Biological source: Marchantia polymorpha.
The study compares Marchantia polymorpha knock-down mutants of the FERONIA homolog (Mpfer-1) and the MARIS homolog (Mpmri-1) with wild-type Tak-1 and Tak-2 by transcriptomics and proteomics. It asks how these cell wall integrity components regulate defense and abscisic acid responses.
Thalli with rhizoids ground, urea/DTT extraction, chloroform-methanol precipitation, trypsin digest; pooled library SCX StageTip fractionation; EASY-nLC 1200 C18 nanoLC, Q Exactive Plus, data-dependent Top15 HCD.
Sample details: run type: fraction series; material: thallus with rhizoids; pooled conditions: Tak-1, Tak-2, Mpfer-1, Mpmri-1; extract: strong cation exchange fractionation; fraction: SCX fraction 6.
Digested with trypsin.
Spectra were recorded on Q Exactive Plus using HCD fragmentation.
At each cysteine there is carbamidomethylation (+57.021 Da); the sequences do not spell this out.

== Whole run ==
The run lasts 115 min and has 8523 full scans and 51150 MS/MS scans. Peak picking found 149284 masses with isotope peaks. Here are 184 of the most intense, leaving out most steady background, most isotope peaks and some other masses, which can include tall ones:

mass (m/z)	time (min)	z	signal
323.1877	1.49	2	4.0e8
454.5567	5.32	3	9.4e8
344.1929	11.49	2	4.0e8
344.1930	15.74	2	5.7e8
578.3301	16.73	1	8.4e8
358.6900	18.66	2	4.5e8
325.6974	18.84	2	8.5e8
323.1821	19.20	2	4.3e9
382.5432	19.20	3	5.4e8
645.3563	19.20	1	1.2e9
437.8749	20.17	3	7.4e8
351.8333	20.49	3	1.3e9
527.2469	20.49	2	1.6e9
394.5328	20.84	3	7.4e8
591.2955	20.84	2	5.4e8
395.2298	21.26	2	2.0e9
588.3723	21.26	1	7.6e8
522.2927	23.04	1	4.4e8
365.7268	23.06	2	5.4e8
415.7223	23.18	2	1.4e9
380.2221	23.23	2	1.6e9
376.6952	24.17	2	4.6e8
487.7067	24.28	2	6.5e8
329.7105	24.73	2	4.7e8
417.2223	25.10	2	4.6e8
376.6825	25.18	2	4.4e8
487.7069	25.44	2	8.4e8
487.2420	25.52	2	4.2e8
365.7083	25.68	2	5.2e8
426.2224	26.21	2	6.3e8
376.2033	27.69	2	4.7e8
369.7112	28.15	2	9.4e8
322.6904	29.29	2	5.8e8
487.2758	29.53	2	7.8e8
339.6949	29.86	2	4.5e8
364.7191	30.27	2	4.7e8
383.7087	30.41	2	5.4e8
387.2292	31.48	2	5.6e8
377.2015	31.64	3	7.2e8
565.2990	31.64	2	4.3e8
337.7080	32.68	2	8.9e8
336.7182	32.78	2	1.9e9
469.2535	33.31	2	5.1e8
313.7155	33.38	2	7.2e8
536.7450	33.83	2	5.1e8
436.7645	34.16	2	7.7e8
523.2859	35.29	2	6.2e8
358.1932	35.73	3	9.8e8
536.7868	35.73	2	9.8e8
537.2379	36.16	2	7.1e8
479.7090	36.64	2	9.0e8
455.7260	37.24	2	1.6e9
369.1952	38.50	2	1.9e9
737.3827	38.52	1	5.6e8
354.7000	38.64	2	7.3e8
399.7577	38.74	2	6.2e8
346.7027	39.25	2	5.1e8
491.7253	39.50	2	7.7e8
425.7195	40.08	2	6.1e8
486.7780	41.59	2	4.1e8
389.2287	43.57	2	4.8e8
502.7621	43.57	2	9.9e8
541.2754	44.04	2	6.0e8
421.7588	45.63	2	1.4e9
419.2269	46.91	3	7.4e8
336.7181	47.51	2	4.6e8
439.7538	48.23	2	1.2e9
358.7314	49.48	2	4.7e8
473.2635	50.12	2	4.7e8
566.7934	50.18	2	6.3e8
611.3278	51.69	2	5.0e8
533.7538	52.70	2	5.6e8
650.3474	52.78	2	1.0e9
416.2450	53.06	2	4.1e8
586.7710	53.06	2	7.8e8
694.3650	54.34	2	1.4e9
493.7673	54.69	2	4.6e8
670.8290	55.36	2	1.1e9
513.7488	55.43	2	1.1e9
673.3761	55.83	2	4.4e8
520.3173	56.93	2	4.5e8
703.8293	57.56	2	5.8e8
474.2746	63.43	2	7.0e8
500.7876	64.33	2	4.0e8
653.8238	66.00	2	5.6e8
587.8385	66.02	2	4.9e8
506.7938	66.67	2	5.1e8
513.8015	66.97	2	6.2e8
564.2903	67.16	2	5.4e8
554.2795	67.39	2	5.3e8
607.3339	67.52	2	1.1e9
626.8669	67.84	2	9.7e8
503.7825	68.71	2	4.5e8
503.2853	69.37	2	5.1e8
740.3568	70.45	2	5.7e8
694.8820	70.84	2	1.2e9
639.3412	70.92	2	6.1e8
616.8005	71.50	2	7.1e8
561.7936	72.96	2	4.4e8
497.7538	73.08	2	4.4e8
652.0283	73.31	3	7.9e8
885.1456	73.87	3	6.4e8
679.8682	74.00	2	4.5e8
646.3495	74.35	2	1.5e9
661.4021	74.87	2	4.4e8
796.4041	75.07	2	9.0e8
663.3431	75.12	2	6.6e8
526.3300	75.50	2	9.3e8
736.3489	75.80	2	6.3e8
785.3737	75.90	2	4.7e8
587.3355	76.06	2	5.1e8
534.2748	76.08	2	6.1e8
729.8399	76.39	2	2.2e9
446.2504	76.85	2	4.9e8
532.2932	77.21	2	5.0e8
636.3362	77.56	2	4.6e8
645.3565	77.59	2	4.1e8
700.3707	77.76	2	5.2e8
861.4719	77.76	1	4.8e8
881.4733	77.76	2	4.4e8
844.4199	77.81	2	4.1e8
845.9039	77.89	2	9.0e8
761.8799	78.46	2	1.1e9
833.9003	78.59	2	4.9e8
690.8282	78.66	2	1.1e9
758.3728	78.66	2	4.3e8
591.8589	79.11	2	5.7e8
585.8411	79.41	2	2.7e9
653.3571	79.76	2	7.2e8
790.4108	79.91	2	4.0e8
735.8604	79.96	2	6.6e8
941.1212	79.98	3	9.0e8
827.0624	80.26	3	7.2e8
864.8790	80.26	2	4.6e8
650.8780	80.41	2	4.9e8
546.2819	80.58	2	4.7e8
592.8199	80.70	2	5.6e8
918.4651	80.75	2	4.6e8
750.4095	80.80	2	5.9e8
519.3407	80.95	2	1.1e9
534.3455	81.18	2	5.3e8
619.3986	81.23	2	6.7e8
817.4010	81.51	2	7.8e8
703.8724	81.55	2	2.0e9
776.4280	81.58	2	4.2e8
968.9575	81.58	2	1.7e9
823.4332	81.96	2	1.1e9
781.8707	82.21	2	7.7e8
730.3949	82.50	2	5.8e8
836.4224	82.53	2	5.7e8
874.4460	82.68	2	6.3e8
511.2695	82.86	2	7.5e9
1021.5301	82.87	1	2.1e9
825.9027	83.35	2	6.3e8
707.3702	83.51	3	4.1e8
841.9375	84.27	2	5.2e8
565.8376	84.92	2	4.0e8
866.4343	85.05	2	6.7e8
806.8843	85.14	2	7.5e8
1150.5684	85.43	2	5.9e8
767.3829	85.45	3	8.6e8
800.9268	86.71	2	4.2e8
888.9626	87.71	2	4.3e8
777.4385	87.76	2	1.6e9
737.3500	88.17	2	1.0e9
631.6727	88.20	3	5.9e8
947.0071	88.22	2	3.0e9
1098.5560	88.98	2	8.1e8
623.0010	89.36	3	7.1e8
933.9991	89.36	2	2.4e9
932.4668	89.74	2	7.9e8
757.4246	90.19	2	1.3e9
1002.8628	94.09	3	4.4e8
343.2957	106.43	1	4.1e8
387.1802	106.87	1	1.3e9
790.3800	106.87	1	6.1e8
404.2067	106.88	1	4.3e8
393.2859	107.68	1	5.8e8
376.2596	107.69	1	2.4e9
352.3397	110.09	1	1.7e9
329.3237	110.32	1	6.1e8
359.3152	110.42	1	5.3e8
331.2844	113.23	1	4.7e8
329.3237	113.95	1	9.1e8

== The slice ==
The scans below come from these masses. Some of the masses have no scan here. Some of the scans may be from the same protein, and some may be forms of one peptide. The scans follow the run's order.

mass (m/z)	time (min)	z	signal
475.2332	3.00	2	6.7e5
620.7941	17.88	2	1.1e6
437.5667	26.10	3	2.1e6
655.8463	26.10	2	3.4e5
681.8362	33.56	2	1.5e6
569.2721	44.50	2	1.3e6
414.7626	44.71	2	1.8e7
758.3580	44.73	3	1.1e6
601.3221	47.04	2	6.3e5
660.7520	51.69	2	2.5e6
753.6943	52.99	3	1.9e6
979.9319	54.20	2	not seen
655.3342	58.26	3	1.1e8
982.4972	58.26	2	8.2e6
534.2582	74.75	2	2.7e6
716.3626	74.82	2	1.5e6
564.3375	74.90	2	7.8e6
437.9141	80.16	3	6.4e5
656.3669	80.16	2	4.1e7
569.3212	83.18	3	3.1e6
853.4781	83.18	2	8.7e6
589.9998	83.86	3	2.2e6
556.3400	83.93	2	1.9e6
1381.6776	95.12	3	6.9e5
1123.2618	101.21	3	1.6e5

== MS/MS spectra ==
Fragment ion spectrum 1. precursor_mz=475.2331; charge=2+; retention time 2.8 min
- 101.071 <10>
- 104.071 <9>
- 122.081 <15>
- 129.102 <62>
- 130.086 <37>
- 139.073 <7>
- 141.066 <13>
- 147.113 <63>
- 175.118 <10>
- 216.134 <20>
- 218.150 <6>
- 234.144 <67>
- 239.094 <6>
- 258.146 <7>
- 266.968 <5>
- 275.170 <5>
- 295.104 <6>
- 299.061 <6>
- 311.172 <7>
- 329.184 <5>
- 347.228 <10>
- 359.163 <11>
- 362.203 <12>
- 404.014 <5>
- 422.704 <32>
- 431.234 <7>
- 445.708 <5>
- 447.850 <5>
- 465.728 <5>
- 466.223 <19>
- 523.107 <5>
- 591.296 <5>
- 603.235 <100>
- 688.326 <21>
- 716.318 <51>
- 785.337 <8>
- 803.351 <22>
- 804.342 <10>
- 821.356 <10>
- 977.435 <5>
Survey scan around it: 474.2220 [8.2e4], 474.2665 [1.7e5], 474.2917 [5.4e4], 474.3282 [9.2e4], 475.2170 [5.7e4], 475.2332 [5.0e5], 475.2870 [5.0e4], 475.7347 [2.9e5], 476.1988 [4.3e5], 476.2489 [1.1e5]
Leading candidate: RSDDEISK
Conf.: 95%
From: Calcium-transporting ATPase (AXG93_4492s1310, A0A176W5D5)
Ions assigned:
129.102 → y1-H2O
130.086 → y1-NH3
147.113 → y1
216.134 → y2-H2O
234.144 → y2
347.228 → y3
359.163 → b3
466.223 → parent-H2O++
591.296 → y5
603.235 → b5
688.326 → a6
716.318 → b6
785.337 → b7-H2O
803.351 → b7

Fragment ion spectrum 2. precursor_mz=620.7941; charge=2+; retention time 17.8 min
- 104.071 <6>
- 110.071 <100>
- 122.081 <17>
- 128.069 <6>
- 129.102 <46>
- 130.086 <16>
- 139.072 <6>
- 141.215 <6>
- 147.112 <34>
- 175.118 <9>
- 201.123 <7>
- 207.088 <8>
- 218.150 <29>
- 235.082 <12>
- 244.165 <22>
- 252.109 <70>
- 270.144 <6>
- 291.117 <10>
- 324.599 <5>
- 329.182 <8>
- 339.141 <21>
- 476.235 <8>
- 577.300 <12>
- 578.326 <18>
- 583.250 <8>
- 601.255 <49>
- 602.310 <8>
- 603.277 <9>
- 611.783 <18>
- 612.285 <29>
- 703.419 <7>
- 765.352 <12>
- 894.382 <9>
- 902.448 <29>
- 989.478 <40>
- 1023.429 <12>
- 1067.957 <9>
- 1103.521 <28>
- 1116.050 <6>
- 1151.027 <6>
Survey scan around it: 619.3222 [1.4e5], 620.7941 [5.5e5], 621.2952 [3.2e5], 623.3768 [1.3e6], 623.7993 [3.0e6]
Leading candidate: unassigned

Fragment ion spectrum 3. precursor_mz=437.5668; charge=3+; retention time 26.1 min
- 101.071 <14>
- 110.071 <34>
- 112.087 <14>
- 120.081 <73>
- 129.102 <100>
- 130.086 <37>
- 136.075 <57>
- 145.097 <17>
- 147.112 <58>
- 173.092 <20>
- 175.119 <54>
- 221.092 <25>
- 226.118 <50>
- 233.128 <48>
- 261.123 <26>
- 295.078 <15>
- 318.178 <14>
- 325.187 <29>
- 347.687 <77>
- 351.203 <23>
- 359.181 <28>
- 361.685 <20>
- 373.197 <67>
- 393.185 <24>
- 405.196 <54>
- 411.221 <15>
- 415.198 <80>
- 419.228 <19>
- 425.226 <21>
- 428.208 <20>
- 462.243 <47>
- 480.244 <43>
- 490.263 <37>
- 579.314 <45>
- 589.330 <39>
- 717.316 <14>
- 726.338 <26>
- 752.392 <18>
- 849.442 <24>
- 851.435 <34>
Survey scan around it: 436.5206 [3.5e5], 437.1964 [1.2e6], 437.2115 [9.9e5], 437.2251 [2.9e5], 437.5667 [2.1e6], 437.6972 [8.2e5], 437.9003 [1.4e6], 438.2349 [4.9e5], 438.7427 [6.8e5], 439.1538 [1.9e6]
Leading candidate: PQVHPYVATGNK
Conf.: 99%
From: diaminopimelate decarboxylase (Mp_1g04250, A0AAF6ALD7)
Ions assigned:
101.071 → imm. Q
110.071 → imm. H
129.102 → y1-H2O
130.086 → y1-NH3
136.075 → imm. Y
147.112 → y1
226.118 → b2
318.178 → y3
325.187 → b3
361.685 → b6++
411.221 → b7++
419.228 → y4
425.226 → y8++
462.243 → b4
490.263 → y5
589.330 → y6
752.392 → y7
849.442 → y8

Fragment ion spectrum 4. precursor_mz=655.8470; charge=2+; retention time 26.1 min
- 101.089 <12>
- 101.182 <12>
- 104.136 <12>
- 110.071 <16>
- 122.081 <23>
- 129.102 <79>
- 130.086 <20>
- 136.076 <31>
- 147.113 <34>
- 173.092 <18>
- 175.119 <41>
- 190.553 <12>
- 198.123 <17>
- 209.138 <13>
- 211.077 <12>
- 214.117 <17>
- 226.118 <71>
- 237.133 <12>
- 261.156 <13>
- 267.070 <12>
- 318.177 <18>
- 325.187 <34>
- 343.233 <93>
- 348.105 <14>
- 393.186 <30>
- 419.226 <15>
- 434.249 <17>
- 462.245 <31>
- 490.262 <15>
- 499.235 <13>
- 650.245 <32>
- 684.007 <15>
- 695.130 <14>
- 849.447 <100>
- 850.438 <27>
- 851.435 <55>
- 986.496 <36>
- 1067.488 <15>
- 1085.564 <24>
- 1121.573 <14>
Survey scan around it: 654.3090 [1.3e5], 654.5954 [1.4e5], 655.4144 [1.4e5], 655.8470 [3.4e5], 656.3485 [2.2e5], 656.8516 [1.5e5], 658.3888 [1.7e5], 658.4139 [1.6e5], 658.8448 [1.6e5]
Same neutral mass as scan 3, in a different charge state and at about the same time. Shared peaks include scan 3's b2, b3, b4, y1, y3, y4, y5 and y8.
Leading candidate: PQVHPYVATGNK
Conf.: 99%
From: diaminopimelate decarboxylase (Mp_1g04250, A0AAF6ALD7)
Ions assigned:
110.071 → imm. H
129.102 → y1-H2O
130.086 → y1-NH3
136.076 → imm. Y
147.113 → y1
173.092 → AT internal
198.123 → a2
209.138 → VH-CO internal
226.118 → b2
237.133 → VH internal
261.156 → y2
318.177 → y3
325.187 → b3
419.226 → y4
434.249 → a4
462.245 → b4
490.262 → y5
849.447 → y8
986.496 → y9
1085.564 → y10

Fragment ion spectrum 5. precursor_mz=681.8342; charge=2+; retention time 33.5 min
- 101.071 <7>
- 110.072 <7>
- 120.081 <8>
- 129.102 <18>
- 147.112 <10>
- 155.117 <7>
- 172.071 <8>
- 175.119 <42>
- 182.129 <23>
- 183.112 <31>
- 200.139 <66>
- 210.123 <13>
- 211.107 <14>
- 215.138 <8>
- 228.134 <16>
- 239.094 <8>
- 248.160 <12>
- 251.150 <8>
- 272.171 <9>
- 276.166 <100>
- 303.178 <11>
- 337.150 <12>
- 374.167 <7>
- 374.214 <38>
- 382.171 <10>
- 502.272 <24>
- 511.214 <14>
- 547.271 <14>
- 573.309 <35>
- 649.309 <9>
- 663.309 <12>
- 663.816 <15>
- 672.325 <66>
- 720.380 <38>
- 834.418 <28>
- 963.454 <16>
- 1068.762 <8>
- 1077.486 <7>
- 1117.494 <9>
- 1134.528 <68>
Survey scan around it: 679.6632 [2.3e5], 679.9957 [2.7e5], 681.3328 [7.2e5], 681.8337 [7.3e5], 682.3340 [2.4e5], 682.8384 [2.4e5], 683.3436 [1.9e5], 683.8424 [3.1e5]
Leading candidate: QVGNENFAQAQR via the M+1 peak
Conf.: 99%
From: Uncharacterized protein (AXG93_1913s1170, A0A176WKY0)
Ions assigned:
101.071 → a1
120.081 → imm. F
172.071 → GN internal
175.119 → y1
200.139 → a2
210.123 → b2-H2O
211.107 → b2-NH3
228.134 → b2
303.178 → y2
374.214 → y3
382.171 → b4-NH3
502.272 → y4
511.214 → b5-NH3
573.309 → y5
672.325 → parent-H2O++
720.380 → y6
834.418 → y7
963.454 → y8
1117.494 → y10-NH3
1134.528 → y10

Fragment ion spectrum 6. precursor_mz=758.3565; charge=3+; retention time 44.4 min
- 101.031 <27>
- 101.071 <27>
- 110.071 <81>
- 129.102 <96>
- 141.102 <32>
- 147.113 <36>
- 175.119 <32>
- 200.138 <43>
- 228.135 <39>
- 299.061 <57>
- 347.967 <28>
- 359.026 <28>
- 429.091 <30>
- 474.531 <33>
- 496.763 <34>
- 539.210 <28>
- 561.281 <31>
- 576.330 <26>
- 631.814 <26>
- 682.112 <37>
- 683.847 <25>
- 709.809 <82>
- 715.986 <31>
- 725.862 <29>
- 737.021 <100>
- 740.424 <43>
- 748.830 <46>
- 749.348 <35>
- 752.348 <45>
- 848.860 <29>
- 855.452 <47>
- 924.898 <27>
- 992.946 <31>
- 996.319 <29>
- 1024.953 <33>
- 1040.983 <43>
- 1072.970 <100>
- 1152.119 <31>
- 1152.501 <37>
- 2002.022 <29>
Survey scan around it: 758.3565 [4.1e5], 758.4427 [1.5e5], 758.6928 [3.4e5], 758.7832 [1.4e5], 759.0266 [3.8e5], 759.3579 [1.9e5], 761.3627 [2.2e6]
Leading candidate: KPAASDTAIHEDDDETVAM[Oxidation]IK
Conf.: 90%
From: Scaffold protein Nfu/NifU N-terminal domain-containing protein (AXG93_1757s1120, A0A176WNW8)
Ions assigned:
110.071 → imm. H
129.102 → y1-H2O
147.113 → y1
228.135 → b5++
496.763 → b10++
561.281 → b11++
709.809 → y12++
737.021 → parent-CH4SO+++
752.348 → parent-H2O+++
848.860 → b16++
855.452 → b9
924.898 → b18-H2O++
1040.983 → y20-CH4SO++
1072.970 → y20++
1152.501 → y10

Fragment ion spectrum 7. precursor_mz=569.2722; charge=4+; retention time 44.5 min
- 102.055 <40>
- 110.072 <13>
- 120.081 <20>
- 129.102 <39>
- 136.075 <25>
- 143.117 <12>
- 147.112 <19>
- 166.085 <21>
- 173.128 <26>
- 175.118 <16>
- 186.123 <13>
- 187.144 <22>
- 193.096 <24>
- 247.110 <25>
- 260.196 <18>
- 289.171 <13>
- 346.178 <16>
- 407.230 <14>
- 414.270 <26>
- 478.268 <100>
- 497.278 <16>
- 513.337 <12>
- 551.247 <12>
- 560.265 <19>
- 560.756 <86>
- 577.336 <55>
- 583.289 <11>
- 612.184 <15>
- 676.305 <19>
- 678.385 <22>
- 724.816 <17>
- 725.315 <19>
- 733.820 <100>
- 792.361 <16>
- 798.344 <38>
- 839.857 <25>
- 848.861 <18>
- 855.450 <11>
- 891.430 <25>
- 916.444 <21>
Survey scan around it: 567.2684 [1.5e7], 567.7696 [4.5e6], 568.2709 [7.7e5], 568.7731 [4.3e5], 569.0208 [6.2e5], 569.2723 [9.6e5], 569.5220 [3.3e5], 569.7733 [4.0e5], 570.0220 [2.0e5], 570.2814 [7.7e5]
Leading candidate: KPAASDTAIHEDDDETVAM[Oxidation]IK via the M+1 peak
Conf.: 90%
From: Scaffold protein Nfu/NifU N-terminal domain-containing protein (AXG93_1757s1120, A0A176WNW8)
Ions assigned:
102.055 → imm. E
110.072 → imm. H
129.102 → y1-H2O
147.112 → y1
260.196 → y2
289.171 → y5++
407.230 → y3
414.270 → y4-CH4SO
478.268 → y4
513.337 → y5-CH4SO
577.336 → y5
676.305 → b13++
678.385 → y6
724.816 → b14-H2O++
725.315 → b14-NH3++
733.820 → b14++
798.344 → b15++
839.857 → b16-H2O++
848.861 → b16++
855.450 → b9

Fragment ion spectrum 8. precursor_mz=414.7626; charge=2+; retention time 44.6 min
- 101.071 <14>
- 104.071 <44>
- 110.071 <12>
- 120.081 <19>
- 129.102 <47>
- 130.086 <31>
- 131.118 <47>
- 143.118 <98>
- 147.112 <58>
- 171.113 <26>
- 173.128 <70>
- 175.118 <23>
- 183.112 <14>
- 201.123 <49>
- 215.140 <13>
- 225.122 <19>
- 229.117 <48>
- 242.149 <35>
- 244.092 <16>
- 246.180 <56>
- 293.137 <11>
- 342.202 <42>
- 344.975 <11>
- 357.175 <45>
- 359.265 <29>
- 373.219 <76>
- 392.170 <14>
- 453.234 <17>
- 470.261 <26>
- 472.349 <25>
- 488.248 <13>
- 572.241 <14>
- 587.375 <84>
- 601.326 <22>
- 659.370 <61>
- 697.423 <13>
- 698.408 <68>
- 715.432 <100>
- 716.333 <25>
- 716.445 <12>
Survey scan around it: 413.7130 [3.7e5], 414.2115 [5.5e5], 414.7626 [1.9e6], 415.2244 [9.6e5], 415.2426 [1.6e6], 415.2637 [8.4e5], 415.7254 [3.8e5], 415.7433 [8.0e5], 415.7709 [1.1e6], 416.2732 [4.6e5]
Leading candidate: IQDIIVK
Conf.: 99%
From: diaminopimelate decarboxylase (Mp_1g04250, A0AAF6ALD7)
Ions assigned:
101.071 → imm. Q
129.102 → y1-H2O
130.086 → y1-NH3
147.112 → y1
201.123 → DI-CO internal
225.122 → b2-NH3
229.117 → DI internal
242.149 → b2
244.092 → QD internal
246.180 → y2
342.202 → DII internal
357.175 → b3
359.265 → y3
453.234 → b4-NH3
470.261 → b4
472.349 → y4
587.375 → y5
697.423 → y6-H2O
698.408 → y6-NH3
715.432 → y6

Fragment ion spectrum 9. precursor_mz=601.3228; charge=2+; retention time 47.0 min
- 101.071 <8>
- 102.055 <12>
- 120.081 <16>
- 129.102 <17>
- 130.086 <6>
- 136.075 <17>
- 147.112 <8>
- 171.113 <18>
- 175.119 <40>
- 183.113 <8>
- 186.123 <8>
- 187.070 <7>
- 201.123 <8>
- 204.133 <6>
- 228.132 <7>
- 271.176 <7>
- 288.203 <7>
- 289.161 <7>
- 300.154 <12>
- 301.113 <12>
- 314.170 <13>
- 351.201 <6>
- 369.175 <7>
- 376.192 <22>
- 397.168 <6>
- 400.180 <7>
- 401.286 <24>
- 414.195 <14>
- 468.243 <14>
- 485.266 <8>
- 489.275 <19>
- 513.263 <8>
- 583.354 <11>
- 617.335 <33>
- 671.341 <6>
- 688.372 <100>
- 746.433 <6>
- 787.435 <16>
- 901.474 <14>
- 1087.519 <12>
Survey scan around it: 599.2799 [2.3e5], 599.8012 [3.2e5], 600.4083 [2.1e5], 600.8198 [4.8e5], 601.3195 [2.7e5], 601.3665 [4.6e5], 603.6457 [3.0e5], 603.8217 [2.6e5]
Leading candidate: LGENVAQLSNR via the M+1 peak
Conf.: 99%
From: Uncharacterized protein (AXG93_1913s1170, A0A176WKY0)
Ions assigned:
101.071 → imm. Q
102.055 → imm. E
171.113 → b2
175.119 → y1
183.113 → LS-H2O internal
187.070 → GE internal
201.123 → LS internal
289.161 → y2
300.154 → b3
301.113 → GEN internal
376.192 → y3
397.168 → b4-NH3
400.180 → GENV internal
414.195 → b4
485.266 → a5
489.275 → y4
513.263 → b5
617.335 → y5
671.341 → y6-NH3
688.372 → y6
787.435 → y7
901.474 → y8

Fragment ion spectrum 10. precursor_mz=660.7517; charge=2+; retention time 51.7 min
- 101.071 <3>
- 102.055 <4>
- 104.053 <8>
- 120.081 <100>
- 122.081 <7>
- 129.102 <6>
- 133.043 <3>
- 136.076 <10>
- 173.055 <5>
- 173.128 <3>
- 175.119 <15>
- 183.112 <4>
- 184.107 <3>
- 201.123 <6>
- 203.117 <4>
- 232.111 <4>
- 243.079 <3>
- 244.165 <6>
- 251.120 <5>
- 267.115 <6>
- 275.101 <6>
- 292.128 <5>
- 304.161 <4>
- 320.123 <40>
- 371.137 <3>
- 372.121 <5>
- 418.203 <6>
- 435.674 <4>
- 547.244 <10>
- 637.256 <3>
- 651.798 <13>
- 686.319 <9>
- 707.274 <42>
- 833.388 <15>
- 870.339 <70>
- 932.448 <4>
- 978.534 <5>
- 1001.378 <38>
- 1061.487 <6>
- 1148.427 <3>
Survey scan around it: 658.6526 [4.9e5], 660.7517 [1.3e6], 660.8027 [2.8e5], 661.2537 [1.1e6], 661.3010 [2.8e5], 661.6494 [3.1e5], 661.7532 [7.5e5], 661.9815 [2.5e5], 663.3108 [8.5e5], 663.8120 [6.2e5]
Leading candidate: DGFMYCENER
Conf.: 99%
From: diaminopimelate decarboxylase (Mp_1g04250, A0AAF6ALD7)
Ions assigned:
102.055 → imm. E
104.053 → imm. M
120.081 → imm. F
133.043 → imm. C(cam)
136.076 → imm. Y
173.055 → b2
175.119 → y1
292.128 → a3
304.161 → y2
320.123 → b3
418.203 → y3
435.674 → y6++
547.244 → y4
707.274 → y5
870.339 → y6
1001.378 → y7

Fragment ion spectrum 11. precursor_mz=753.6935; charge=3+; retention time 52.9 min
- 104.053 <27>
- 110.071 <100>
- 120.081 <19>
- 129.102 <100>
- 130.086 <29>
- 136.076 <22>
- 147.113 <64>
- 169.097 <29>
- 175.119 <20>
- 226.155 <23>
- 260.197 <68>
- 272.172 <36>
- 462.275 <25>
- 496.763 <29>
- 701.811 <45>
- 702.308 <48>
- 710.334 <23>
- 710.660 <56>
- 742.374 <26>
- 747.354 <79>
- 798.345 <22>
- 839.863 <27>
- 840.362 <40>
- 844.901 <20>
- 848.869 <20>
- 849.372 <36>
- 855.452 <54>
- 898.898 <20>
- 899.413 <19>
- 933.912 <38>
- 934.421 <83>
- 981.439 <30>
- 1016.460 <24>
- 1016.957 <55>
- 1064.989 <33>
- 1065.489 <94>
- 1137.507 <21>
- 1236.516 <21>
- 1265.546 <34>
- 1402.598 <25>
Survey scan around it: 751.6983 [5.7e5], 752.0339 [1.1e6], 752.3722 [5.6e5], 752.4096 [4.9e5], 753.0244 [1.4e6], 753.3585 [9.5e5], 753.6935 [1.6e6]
Leading candidate: KPAASDTAIHEDDDETVAMIK via the M+2 peak
Conf.: 99%
From: Scaffold protein Nfu/NifU N-terminal domain-containing protein (AXG93_1757s1120, A0A176WNW8)
Ions assigned:
104.053 → imm. M
110.071 → imm. H
129.102 → y1-H2O
130.086 → y1-NH3
147.113 → y1
169.097 → PA internal
226.155 → b2
260.197 → y2
462.275 → y4
496.763 → b10++
701.811 → y12++
702.308 → y12++ isotope
742.374 → b8
747.354 → parent-NH3+++
798.345 → b15++
839.863 → b16-H2O++
840.362 → b16-NH3++
848.869 → b16++
849.372 → b16++ isotope
855.452 → b9
933.912 → b18++
934.421 → b18++ isotope
1016.460 → y19++
1016.957 → y19++ isotope
1064.989 → y20++
1065.489 → y20++ isotope
1265.546 → y11

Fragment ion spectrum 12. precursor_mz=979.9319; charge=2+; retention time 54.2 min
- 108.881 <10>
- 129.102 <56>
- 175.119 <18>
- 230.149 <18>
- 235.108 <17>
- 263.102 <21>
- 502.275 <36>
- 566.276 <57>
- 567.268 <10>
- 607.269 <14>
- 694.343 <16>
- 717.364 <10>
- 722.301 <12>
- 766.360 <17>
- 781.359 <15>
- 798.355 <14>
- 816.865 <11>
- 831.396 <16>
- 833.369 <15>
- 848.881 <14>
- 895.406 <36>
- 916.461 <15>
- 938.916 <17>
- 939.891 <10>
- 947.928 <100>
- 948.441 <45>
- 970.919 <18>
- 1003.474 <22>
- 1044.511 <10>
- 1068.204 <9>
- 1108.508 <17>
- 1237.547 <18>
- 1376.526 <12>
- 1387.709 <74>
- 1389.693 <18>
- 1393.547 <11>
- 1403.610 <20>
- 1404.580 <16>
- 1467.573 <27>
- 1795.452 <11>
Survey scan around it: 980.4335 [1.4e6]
Leading candidate: unassigned

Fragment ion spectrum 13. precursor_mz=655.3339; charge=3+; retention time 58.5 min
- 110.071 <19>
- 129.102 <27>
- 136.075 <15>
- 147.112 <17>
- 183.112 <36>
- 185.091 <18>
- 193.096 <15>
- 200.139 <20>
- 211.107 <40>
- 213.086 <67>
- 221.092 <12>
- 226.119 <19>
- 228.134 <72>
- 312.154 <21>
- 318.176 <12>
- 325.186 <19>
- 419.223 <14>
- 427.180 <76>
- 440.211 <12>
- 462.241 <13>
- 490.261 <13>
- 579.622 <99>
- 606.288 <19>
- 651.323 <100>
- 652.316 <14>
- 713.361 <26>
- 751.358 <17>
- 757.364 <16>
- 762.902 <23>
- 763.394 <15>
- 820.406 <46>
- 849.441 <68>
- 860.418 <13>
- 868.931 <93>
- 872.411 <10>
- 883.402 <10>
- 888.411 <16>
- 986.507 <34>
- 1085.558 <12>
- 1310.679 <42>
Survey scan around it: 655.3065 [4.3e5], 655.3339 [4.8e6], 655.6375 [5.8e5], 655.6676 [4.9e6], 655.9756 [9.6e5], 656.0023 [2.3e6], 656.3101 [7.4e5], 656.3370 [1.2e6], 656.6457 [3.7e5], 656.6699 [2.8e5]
Compared with scan 4, this peptide measures about 653.30 Da heavier. The peaks in common include that scan's y1, y3, y4, y5, y8, y9 and y10.
Leading candidate: INPDVDPQVHPYVATGNK
Conf.: 99%
From: diaminopimelate decarboxylase (Mp_1g04250, A0AAF6ALD7)
Ions assigned:
110.071 → imm. H
129.102 → y1-H2O
136.075 → imm. Y
147.112 → y1
185.091 → PD-CO internal
200.139 → a2
211.107 → b2-NH3
213.086 → PD internal
226.119 → PQ internal
228.134 → b2
312.154 → PDV internal
318.176 → y3
325.186 → b3
419.223 → y4
427.180 → PDVD internal
440.211 → b4
462.241 → PQVH internal
490.261 → y5
579.622 → y16+++
713.361 → y13++
751.358 → b7
820.406 → y15++
849.441 → y8
860.418 → y16-NH3++
868.931 → y16++
986.507 → y9
1085.558 → y10
1310.679 → y12

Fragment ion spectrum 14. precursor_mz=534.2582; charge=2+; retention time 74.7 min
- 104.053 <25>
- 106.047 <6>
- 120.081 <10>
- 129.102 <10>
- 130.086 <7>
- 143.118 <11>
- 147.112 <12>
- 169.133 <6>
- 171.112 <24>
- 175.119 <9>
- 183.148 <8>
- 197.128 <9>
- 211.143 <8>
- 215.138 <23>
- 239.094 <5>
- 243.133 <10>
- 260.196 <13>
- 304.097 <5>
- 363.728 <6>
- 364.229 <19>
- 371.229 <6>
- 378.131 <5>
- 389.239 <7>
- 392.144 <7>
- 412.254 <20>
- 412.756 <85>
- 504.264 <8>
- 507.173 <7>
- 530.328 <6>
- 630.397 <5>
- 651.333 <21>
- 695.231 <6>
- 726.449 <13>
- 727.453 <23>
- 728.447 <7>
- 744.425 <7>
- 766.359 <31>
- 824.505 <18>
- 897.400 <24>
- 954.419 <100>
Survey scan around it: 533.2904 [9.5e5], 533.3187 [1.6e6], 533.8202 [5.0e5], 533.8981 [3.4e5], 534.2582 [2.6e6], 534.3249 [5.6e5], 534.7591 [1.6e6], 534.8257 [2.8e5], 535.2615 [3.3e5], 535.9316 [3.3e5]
Leading candidate: IGMDFDEIK
Conf.: 99%
From: Calcium-transporting ATPase (AXG93_4492s1310, A0A176W5D5)
Ions assigned:
104.053 → imm. M
120.081 → imm. F
129.102 → y1-H2O
130.086 → y1-NH3
143.118 → a2
147.112 → y1
171.112 → b2
215.138 → EI-CO internal
243.133 → EI internal
260.196 → y2
304.097 → GMD internal
371.229 → y3-H2O
378.131 → DFD internal
389.239 → y3
392.144 → FDE internal
504.264 → y4
507.173 → DFDE internal
651.333 → y5
766.359 → y6
897.400 → y7
954.419 → y8

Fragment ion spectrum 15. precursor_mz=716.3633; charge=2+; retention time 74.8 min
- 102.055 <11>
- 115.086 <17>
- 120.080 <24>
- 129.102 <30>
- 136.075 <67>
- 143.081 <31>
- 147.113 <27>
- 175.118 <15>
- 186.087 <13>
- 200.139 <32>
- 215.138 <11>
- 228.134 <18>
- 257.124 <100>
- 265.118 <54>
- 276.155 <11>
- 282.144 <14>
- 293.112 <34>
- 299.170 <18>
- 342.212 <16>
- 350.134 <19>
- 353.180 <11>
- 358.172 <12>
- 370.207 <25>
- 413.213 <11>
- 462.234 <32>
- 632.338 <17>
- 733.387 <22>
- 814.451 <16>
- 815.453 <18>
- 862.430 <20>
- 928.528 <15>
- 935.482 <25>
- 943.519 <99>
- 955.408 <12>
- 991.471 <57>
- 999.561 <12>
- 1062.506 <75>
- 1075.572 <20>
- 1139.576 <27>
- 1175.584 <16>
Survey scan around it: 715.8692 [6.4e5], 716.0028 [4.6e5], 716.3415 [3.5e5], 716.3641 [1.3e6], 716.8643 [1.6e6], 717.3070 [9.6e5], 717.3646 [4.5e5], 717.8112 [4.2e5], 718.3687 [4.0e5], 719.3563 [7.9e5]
Leading candidate: AANLAEETGLWEK
Conf.: 90%
From: C-CAP/cofactor C-like domain-containing protein (Mp_1g28330, A0AAF6AV67)
Ions assigned:
102.055 → imm. E
115.086 → a2
129.102 → y1-H2O
143.081 → b2
147.113 → y1
186.087 → AN internal
200.139 → NL-CO internal
228.134 → NL internal
257.124 → b3
276.155 → y2
299.170 → ANL internal
342.212 → a4
353.180 → b4-NH3
370.207 → b4
462.234 → y3
632.338 → y5
733.387 → y6
862.430 → y7
991.471 → y8
1062.506 → y9
1175.584 → y10

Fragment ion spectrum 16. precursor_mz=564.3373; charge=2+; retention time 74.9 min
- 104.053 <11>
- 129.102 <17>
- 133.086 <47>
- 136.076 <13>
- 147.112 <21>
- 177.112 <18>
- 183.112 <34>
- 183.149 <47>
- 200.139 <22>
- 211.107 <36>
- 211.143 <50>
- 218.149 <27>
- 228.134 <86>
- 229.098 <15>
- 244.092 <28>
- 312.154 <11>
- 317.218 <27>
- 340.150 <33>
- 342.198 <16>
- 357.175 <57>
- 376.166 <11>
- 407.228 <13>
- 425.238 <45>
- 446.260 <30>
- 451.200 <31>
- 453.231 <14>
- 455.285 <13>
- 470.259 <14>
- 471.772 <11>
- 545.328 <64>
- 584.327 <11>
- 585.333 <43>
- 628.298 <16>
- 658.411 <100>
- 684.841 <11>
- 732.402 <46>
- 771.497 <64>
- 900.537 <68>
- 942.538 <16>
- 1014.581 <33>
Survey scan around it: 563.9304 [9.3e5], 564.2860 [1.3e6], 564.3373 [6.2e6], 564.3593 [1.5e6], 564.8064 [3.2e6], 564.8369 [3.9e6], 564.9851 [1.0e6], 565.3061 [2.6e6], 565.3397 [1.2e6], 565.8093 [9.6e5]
Leading candidate: LNELLVEVAK
Conf.: 99%
From: Protein kinase domain-containing protein (AXG93_2121s1100, A0A176WBB7)
Ions assigned:
129.102 → y1-H2O
147.112 → y1
200.139 → a2
211.107 → b2-NH3
218.149 → y2
228.134 → b2
244.092 → NE internal
317.218 → y3
340.150 → b3-NH3
357.175 → b3
446.260 → y4
453.231 → b4-NH3
455.285 → ELLV internal
470.259 → b4
545.328 → y5
658.411 → y6
771.497 → y7
900.537 → y8
1014.581 → y9

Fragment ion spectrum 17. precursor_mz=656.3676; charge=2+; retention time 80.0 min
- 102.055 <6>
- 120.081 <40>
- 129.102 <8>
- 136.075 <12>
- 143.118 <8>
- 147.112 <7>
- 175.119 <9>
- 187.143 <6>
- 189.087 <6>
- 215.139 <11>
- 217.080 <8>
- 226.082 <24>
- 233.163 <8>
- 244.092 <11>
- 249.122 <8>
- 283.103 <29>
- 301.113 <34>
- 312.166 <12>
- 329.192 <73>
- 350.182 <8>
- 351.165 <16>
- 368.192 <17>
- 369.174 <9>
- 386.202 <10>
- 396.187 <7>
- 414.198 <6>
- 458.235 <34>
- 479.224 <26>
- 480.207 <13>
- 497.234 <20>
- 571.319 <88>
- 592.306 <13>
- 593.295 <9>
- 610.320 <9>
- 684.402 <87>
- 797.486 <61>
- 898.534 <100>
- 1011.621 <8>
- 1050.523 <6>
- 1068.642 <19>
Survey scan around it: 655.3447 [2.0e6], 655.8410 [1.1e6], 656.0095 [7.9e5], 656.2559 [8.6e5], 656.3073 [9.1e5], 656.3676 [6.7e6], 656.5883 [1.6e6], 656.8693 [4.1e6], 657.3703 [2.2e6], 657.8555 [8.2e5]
Leading candidate: ENGLTLIIEPGR
Conf.: 99%
From: diaminopimelate decarboxylase (Mp_1g04250, A0AAF6ALD7)
Ions assigned:
102.055 → a1
175.119 → y1
187.143 → LT-CO internal
215.139 → LT internal
226.082 → b2-H2O
244.092 → b2
283.103 → b3-H2O
301.113 → b3
312.166 → y3-NH3
329.192 → y3
386.202 → a4
396.187 → b4-H2O
414.198 → b4
458.235 → y4
497.234 → b5-H2O
571.319 → y5
610.320 → b6-H2O
684.402 → y6
797.486 → y7
898.534 → y8
1011.621 → y9
1068.642 → y10

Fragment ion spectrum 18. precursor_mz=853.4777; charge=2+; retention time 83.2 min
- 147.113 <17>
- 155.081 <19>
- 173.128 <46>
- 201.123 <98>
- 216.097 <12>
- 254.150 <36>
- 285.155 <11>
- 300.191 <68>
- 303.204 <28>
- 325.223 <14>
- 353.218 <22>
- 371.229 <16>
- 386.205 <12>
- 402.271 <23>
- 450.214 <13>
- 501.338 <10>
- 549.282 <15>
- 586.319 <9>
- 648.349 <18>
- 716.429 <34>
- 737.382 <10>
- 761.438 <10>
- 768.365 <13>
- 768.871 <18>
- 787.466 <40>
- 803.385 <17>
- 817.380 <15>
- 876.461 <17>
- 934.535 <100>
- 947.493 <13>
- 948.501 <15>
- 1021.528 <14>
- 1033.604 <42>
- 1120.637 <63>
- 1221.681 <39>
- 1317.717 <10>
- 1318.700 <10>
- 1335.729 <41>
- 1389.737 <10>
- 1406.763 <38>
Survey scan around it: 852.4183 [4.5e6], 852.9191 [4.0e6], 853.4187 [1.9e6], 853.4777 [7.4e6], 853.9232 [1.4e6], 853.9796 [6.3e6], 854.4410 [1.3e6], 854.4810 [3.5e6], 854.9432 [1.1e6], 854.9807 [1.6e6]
Leading candidate: SLVANTSVFASQVVGVK
Conf.: 99%
From: diaminopimelate decarboxylase (Mp_1g04250, A0AAF6ALD7)
Ions assigned:
147.113 → y1
173.128 → a2
201.123 → b2
216.097 → NT internal
285.155 → VAN internal
300.191 → b3
303.204 → y3
353.218 → b4-H2O
371.229 → b4
386.205 → VANT internal
402.271 → y4
501.338 → y5
586.319 → b6
716.429 → y7
787.466 → y8
934.535 → y9
1033.604 → y10
1120.637 → y11
1221.681 → y12
1317.717 → y13-H2O
1318.700 → y13-NH3
1335.729 → y13
1389.737 → y14-NH3
1406.763 → y14

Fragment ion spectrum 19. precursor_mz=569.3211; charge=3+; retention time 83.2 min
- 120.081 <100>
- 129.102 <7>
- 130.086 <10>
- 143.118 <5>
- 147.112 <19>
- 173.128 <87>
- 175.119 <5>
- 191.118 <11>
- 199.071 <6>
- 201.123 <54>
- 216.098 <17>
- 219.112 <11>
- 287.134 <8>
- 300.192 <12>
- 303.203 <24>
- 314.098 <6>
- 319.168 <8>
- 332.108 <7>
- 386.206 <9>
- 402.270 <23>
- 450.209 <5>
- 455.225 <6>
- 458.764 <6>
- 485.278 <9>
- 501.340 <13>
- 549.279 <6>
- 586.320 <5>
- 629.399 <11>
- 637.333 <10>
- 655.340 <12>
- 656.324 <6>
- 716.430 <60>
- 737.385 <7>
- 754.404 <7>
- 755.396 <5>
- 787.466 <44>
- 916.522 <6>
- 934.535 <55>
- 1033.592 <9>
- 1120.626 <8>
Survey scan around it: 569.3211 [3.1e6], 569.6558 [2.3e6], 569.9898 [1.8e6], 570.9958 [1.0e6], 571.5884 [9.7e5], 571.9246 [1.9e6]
The same neutral mass as scan 18, at another charge and at about the same time. Shared peaks include scan 18's y1, y3, y4, y5, y7, y8, y9 and y11.
Leading candidate: SLVANTSVFASQVVGVK
Conf.: 99%
From: diaminopimelate decarboxylase (Mp_1g04250, A0AAF6ALD7)
Ions assigned:
120.081 → imm. F
129.102 → y1-H2O
130.086 → y1-NH3
147.112 → y1
173.128 → a2
191.118 → FA-CO internal
201.123 → b2
216.098 → NT internal
219.112 → FA internal
287.134 → ANT internal
300.192 → b3
303.203 → y3
386.206 → VANT internal
402.270 → y4
458.764 → y9-H2O++
501.340 → y5
586.320 → b6
629.399 → y6
655.340 → b7-H2O
656.324 → b7-NH3
716.430 → y7
754.404 → b8-H2O
755.396 → b8-NH3
787.466 → y8
916.522 → y9-H2O
934.535 → y9
1120.626 → y11

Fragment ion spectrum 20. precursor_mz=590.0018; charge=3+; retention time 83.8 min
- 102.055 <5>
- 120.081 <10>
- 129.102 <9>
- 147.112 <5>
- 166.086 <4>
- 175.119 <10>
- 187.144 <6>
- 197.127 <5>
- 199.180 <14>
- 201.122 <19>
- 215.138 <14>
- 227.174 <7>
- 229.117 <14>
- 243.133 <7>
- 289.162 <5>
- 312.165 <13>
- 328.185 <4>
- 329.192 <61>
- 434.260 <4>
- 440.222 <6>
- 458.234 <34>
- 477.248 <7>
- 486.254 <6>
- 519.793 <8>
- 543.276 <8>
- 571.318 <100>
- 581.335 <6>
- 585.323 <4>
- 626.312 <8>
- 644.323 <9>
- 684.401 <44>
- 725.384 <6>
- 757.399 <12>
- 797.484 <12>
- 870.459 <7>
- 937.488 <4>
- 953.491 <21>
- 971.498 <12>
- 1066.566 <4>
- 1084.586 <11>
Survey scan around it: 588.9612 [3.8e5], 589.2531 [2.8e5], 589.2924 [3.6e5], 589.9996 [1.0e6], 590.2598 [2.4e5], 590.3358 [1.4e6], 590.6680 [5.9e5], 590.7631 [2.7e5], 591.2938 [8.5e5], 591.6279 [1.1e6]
Relative to scan 17, this peptide measures about 456.26 Da heavier. Shared peaks include scan 17's y1, y3, y4, y5, y6 and y7. Moved by the same mass: scan 17's b4 to 870.459 (b8 here).
Leading candidate: DLVKEN[Deamidated]GLTLIIEPGR
Conf.: 95%
From: diaminopimelate decarboxylase (Mp_1g04250, A0AAF6ALD7)
Ions assigned:
102.055 → imm. E
175.119 → y1
187.144 → LT-CO internal
197.127 → LT-H2O internal
199.180 → LI-CO internal
201.122 → a2
215.138 → LT internal
227.174 → LI internal
229.117 → b2
243.133 → IE internal
312.165 → y3-NH3
328.185 → b3
329.192 → y3
440.222 → y4-H2O
458.234 → y4
477.248 → b9-H2O++
486.254 → b9++
571.318 → y5
585.323 → b5
684.401 → y6
797.484 → y7
870.459 → b8
953.491 → b9-H2O
971.498 → b9
1066.566 → b10-H2O
1084.586 → b10

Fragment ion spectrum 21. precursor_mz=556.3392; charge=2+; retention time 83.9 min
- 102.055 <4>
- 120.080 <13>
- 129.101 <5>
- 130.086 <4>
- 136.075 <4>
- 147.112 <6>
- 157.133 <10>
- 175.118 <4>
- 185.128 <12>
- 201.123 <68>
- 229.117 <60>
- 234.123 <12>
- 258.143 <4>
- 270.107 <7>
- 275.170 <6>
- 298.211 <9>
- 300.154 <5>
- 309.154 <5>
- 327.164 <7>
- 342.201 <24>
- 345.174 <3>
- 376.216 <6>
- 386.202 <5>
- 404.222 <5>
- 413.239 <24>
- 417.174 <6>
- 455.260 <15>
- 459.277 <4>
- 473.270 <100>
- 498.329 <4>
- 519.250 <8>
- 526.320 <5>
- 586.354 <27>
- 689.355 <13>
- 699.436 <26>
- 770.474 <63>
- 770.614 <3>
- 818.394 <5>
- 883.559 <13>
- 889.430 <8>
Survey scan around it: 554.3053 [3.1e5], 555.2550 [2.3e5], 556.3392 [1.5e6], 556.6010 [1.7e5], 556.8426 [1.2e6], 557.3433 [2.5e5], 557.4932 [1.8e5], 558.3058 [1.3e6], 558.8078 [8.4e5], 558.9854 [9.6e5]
Leading candidate: EVALEVPKVK
Conf.: 35%
From: AAA+ ATPase domain-containing protein (MARPO_0026s0037, A0A2R6XAL2), if the peptide is right
Ions assigned:
102.055 → a1
129.101 → y1-H2O
130.086 → y1-NH3
147.112 → y1
201.123 → a2
229.117 → b2
300.154 → b3
342.201 → LEV internal
413.239 → b4
699.436 → y6
883.559 → y8

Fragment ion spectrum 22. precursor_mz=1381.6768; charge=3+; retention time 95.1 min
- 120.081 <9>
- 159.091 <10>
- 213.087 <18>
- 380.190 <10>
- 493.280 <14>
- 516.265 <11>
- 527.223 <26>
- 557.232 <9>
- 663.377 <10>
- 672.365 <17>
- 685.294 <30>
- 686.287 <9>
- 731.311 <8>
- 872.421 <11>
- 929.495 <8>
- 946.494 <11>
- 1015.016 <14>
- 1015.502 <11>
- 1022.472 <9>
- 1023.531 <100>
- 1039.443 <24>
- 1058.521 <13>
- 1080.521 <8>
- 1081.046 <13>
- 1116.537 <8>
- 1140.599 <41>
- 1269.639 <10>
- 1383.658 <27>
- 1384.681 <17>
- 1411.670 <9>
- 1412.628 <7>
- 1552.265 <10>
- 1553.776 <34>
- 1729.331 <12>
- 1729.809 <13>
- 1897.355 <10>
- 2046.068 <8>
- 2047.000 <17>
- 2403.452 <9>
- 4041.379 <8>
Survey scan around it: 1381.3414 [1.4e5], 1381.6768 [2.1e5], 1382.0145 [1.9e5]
Leading candidate: none found

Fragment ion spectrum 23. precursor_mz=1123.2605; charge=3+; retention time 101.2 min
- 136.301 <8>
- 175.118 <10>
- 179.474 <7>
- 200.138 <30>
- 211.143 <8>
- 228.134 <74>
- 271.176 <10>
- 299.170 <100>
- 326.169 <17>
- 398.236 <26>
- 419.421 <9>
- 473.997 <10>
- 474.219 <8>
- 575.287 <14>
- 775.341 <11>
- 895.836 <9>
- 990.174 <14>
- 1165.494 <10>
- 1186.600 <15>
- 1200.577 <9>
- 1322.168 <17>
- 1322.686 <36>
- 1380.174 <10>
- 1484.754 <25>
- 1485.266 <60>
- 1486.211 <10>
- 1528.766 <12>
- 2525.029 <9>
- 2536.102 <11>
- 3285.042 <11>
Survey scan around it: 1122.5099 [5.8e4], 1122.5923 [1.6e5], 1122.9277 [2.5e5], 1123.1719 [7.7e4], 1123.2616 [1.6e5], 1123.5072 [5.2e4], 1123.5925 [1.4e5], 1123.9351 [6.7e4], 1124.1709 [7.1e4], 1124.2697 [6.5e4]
Leading candidate: none found

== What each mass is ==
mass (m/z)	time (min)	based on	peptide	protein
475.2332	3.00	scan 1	RSDDEISK	Calcium-transporting ATPase (A0A176W5D5)
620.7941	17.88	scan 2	no label	-
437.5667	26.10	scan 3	PQVHPYVATGNK	diaminopimelate decarboxylase (A0AAF6ALD7)
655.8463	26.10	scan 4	PQVHPYVATGNK	diaminopimelate decarboxylase (A0AAF6ALD7)
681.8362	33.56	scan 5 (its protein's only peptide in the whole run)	QVGNENFAQAQR via the M+1 peak	Uncharacterized protein (A0A176WKY0) (rests on one peptide)
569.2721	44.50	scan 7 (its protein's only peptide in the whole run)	KPAASDTAIHEDDDETVAM[Oxidation]IK via the M+1 peak	Scaffold protein Nfu/NifU N-terminal domain-containing protein (A0A176WNW8) (rests on one peptide)
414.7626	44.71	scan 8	IQDIIVK	diaminopimelate decarboxylase (A0AAF6ALD7)
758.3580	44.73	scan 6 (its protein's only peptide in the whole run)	KPAASDTAIHEDDDETVAM[Oxidation]IK	Scaffold protein Nfu/NifU N-terminal domain-containing protein (A0A176WNW8) (rests on one peptide)
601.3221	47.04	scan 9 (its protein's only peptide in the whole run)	LGENVAQLSNR via the M+1 peak	Uncharacterized protein (A0A176WKY0) (rests on one peptide)
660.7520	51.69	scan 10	DGFMYCENER	diaminopimelate decarboxylase (A0AAF6ALD7)
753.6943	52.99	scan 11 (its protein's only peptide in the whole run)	KPAASDTAIHEDDDETVAMIK via the M+2 peak	Scaffold protein Nfu/NifU N-terminal domain-containing protein (A0A176WNW8) (rests on one peptide)
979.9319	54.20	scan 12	no label	-
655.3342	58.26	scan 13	INPDVDPQVHPYVATGNK	diaminopimelate decarboxylase (A0AAF6ALD7)
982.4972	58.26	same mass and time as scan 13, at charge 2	INPDVDPQVHPYVATGNK	diaminopimelate decarboxylase (A0AAF6ALD7)
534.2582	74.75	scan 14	IGMDFDEIK	Calcium-transporting ATPase (A0A176W5D5)
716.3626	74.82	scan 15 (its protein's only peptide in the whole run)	AANLAEETGLWEK	C-CAP/cofactor C-like domain-containing protein (A0AAF6AV67) (rests on one peptide)
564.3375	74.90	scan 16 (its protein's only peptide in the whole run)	LNELLVEVAK	Protein kinase domain-containing protein (A0A176WBB7) (rests on one peptide)
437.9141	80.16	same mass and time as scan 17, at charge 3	ENGLTLIIEPGR	diaminopimelate decarboxylase (A0AAF6ALD7)
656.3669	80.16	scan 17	ENGLTLIIEPGR	diaminopimelate decarboxylase (A0AAF6ALD7)
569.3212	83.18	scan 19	SLVANTSVFASQVVGVK	diaminopimelate decarboxylase (A0AAF6ALD7)
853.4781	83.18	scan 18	SLVANTSVFASQVVGVK	diaminopimelate decarboxylase (A0AAF6ALD7)
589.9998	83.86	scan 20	DLVKEN[Deamidated]GLTLIIEPGR	diaminopimelate decarboxylase (A0AAF6ALD7)
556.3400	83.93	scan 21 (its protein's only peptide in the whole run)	EVALEVPKVK (only a guess)	AAA+ ATPase domain-containing protein (A0A2R6XAL2), if the peptide is right (rests on one peptide)
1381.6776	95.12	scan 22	no label	-
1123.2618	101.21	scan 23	no label	-

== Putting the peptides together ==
- Scans 1 and 14: 2 peptides of Calcium-transporting ATPase (AXG93_4492s1310, A0A176W5D5). These scans cover residues 554-562 and 1081-1088 of its 1124 residues.
- Scans 3, 4, 8, 10, 13, 17, 18, 19 and 20: 7 peptides of diaminopimelate decarboxylase (Mp_1g04250, A0AAF6ALD7). These scans cover residues 104-120, 245-262 and 359-391 of its 515 residues.
- Scans 5 and 9: 2 peptides of Uncharacterized protein (AXG93_1913s1170, A0A176WKY0). These scans cover residues 205-216 and 295-305 of its 357 residues.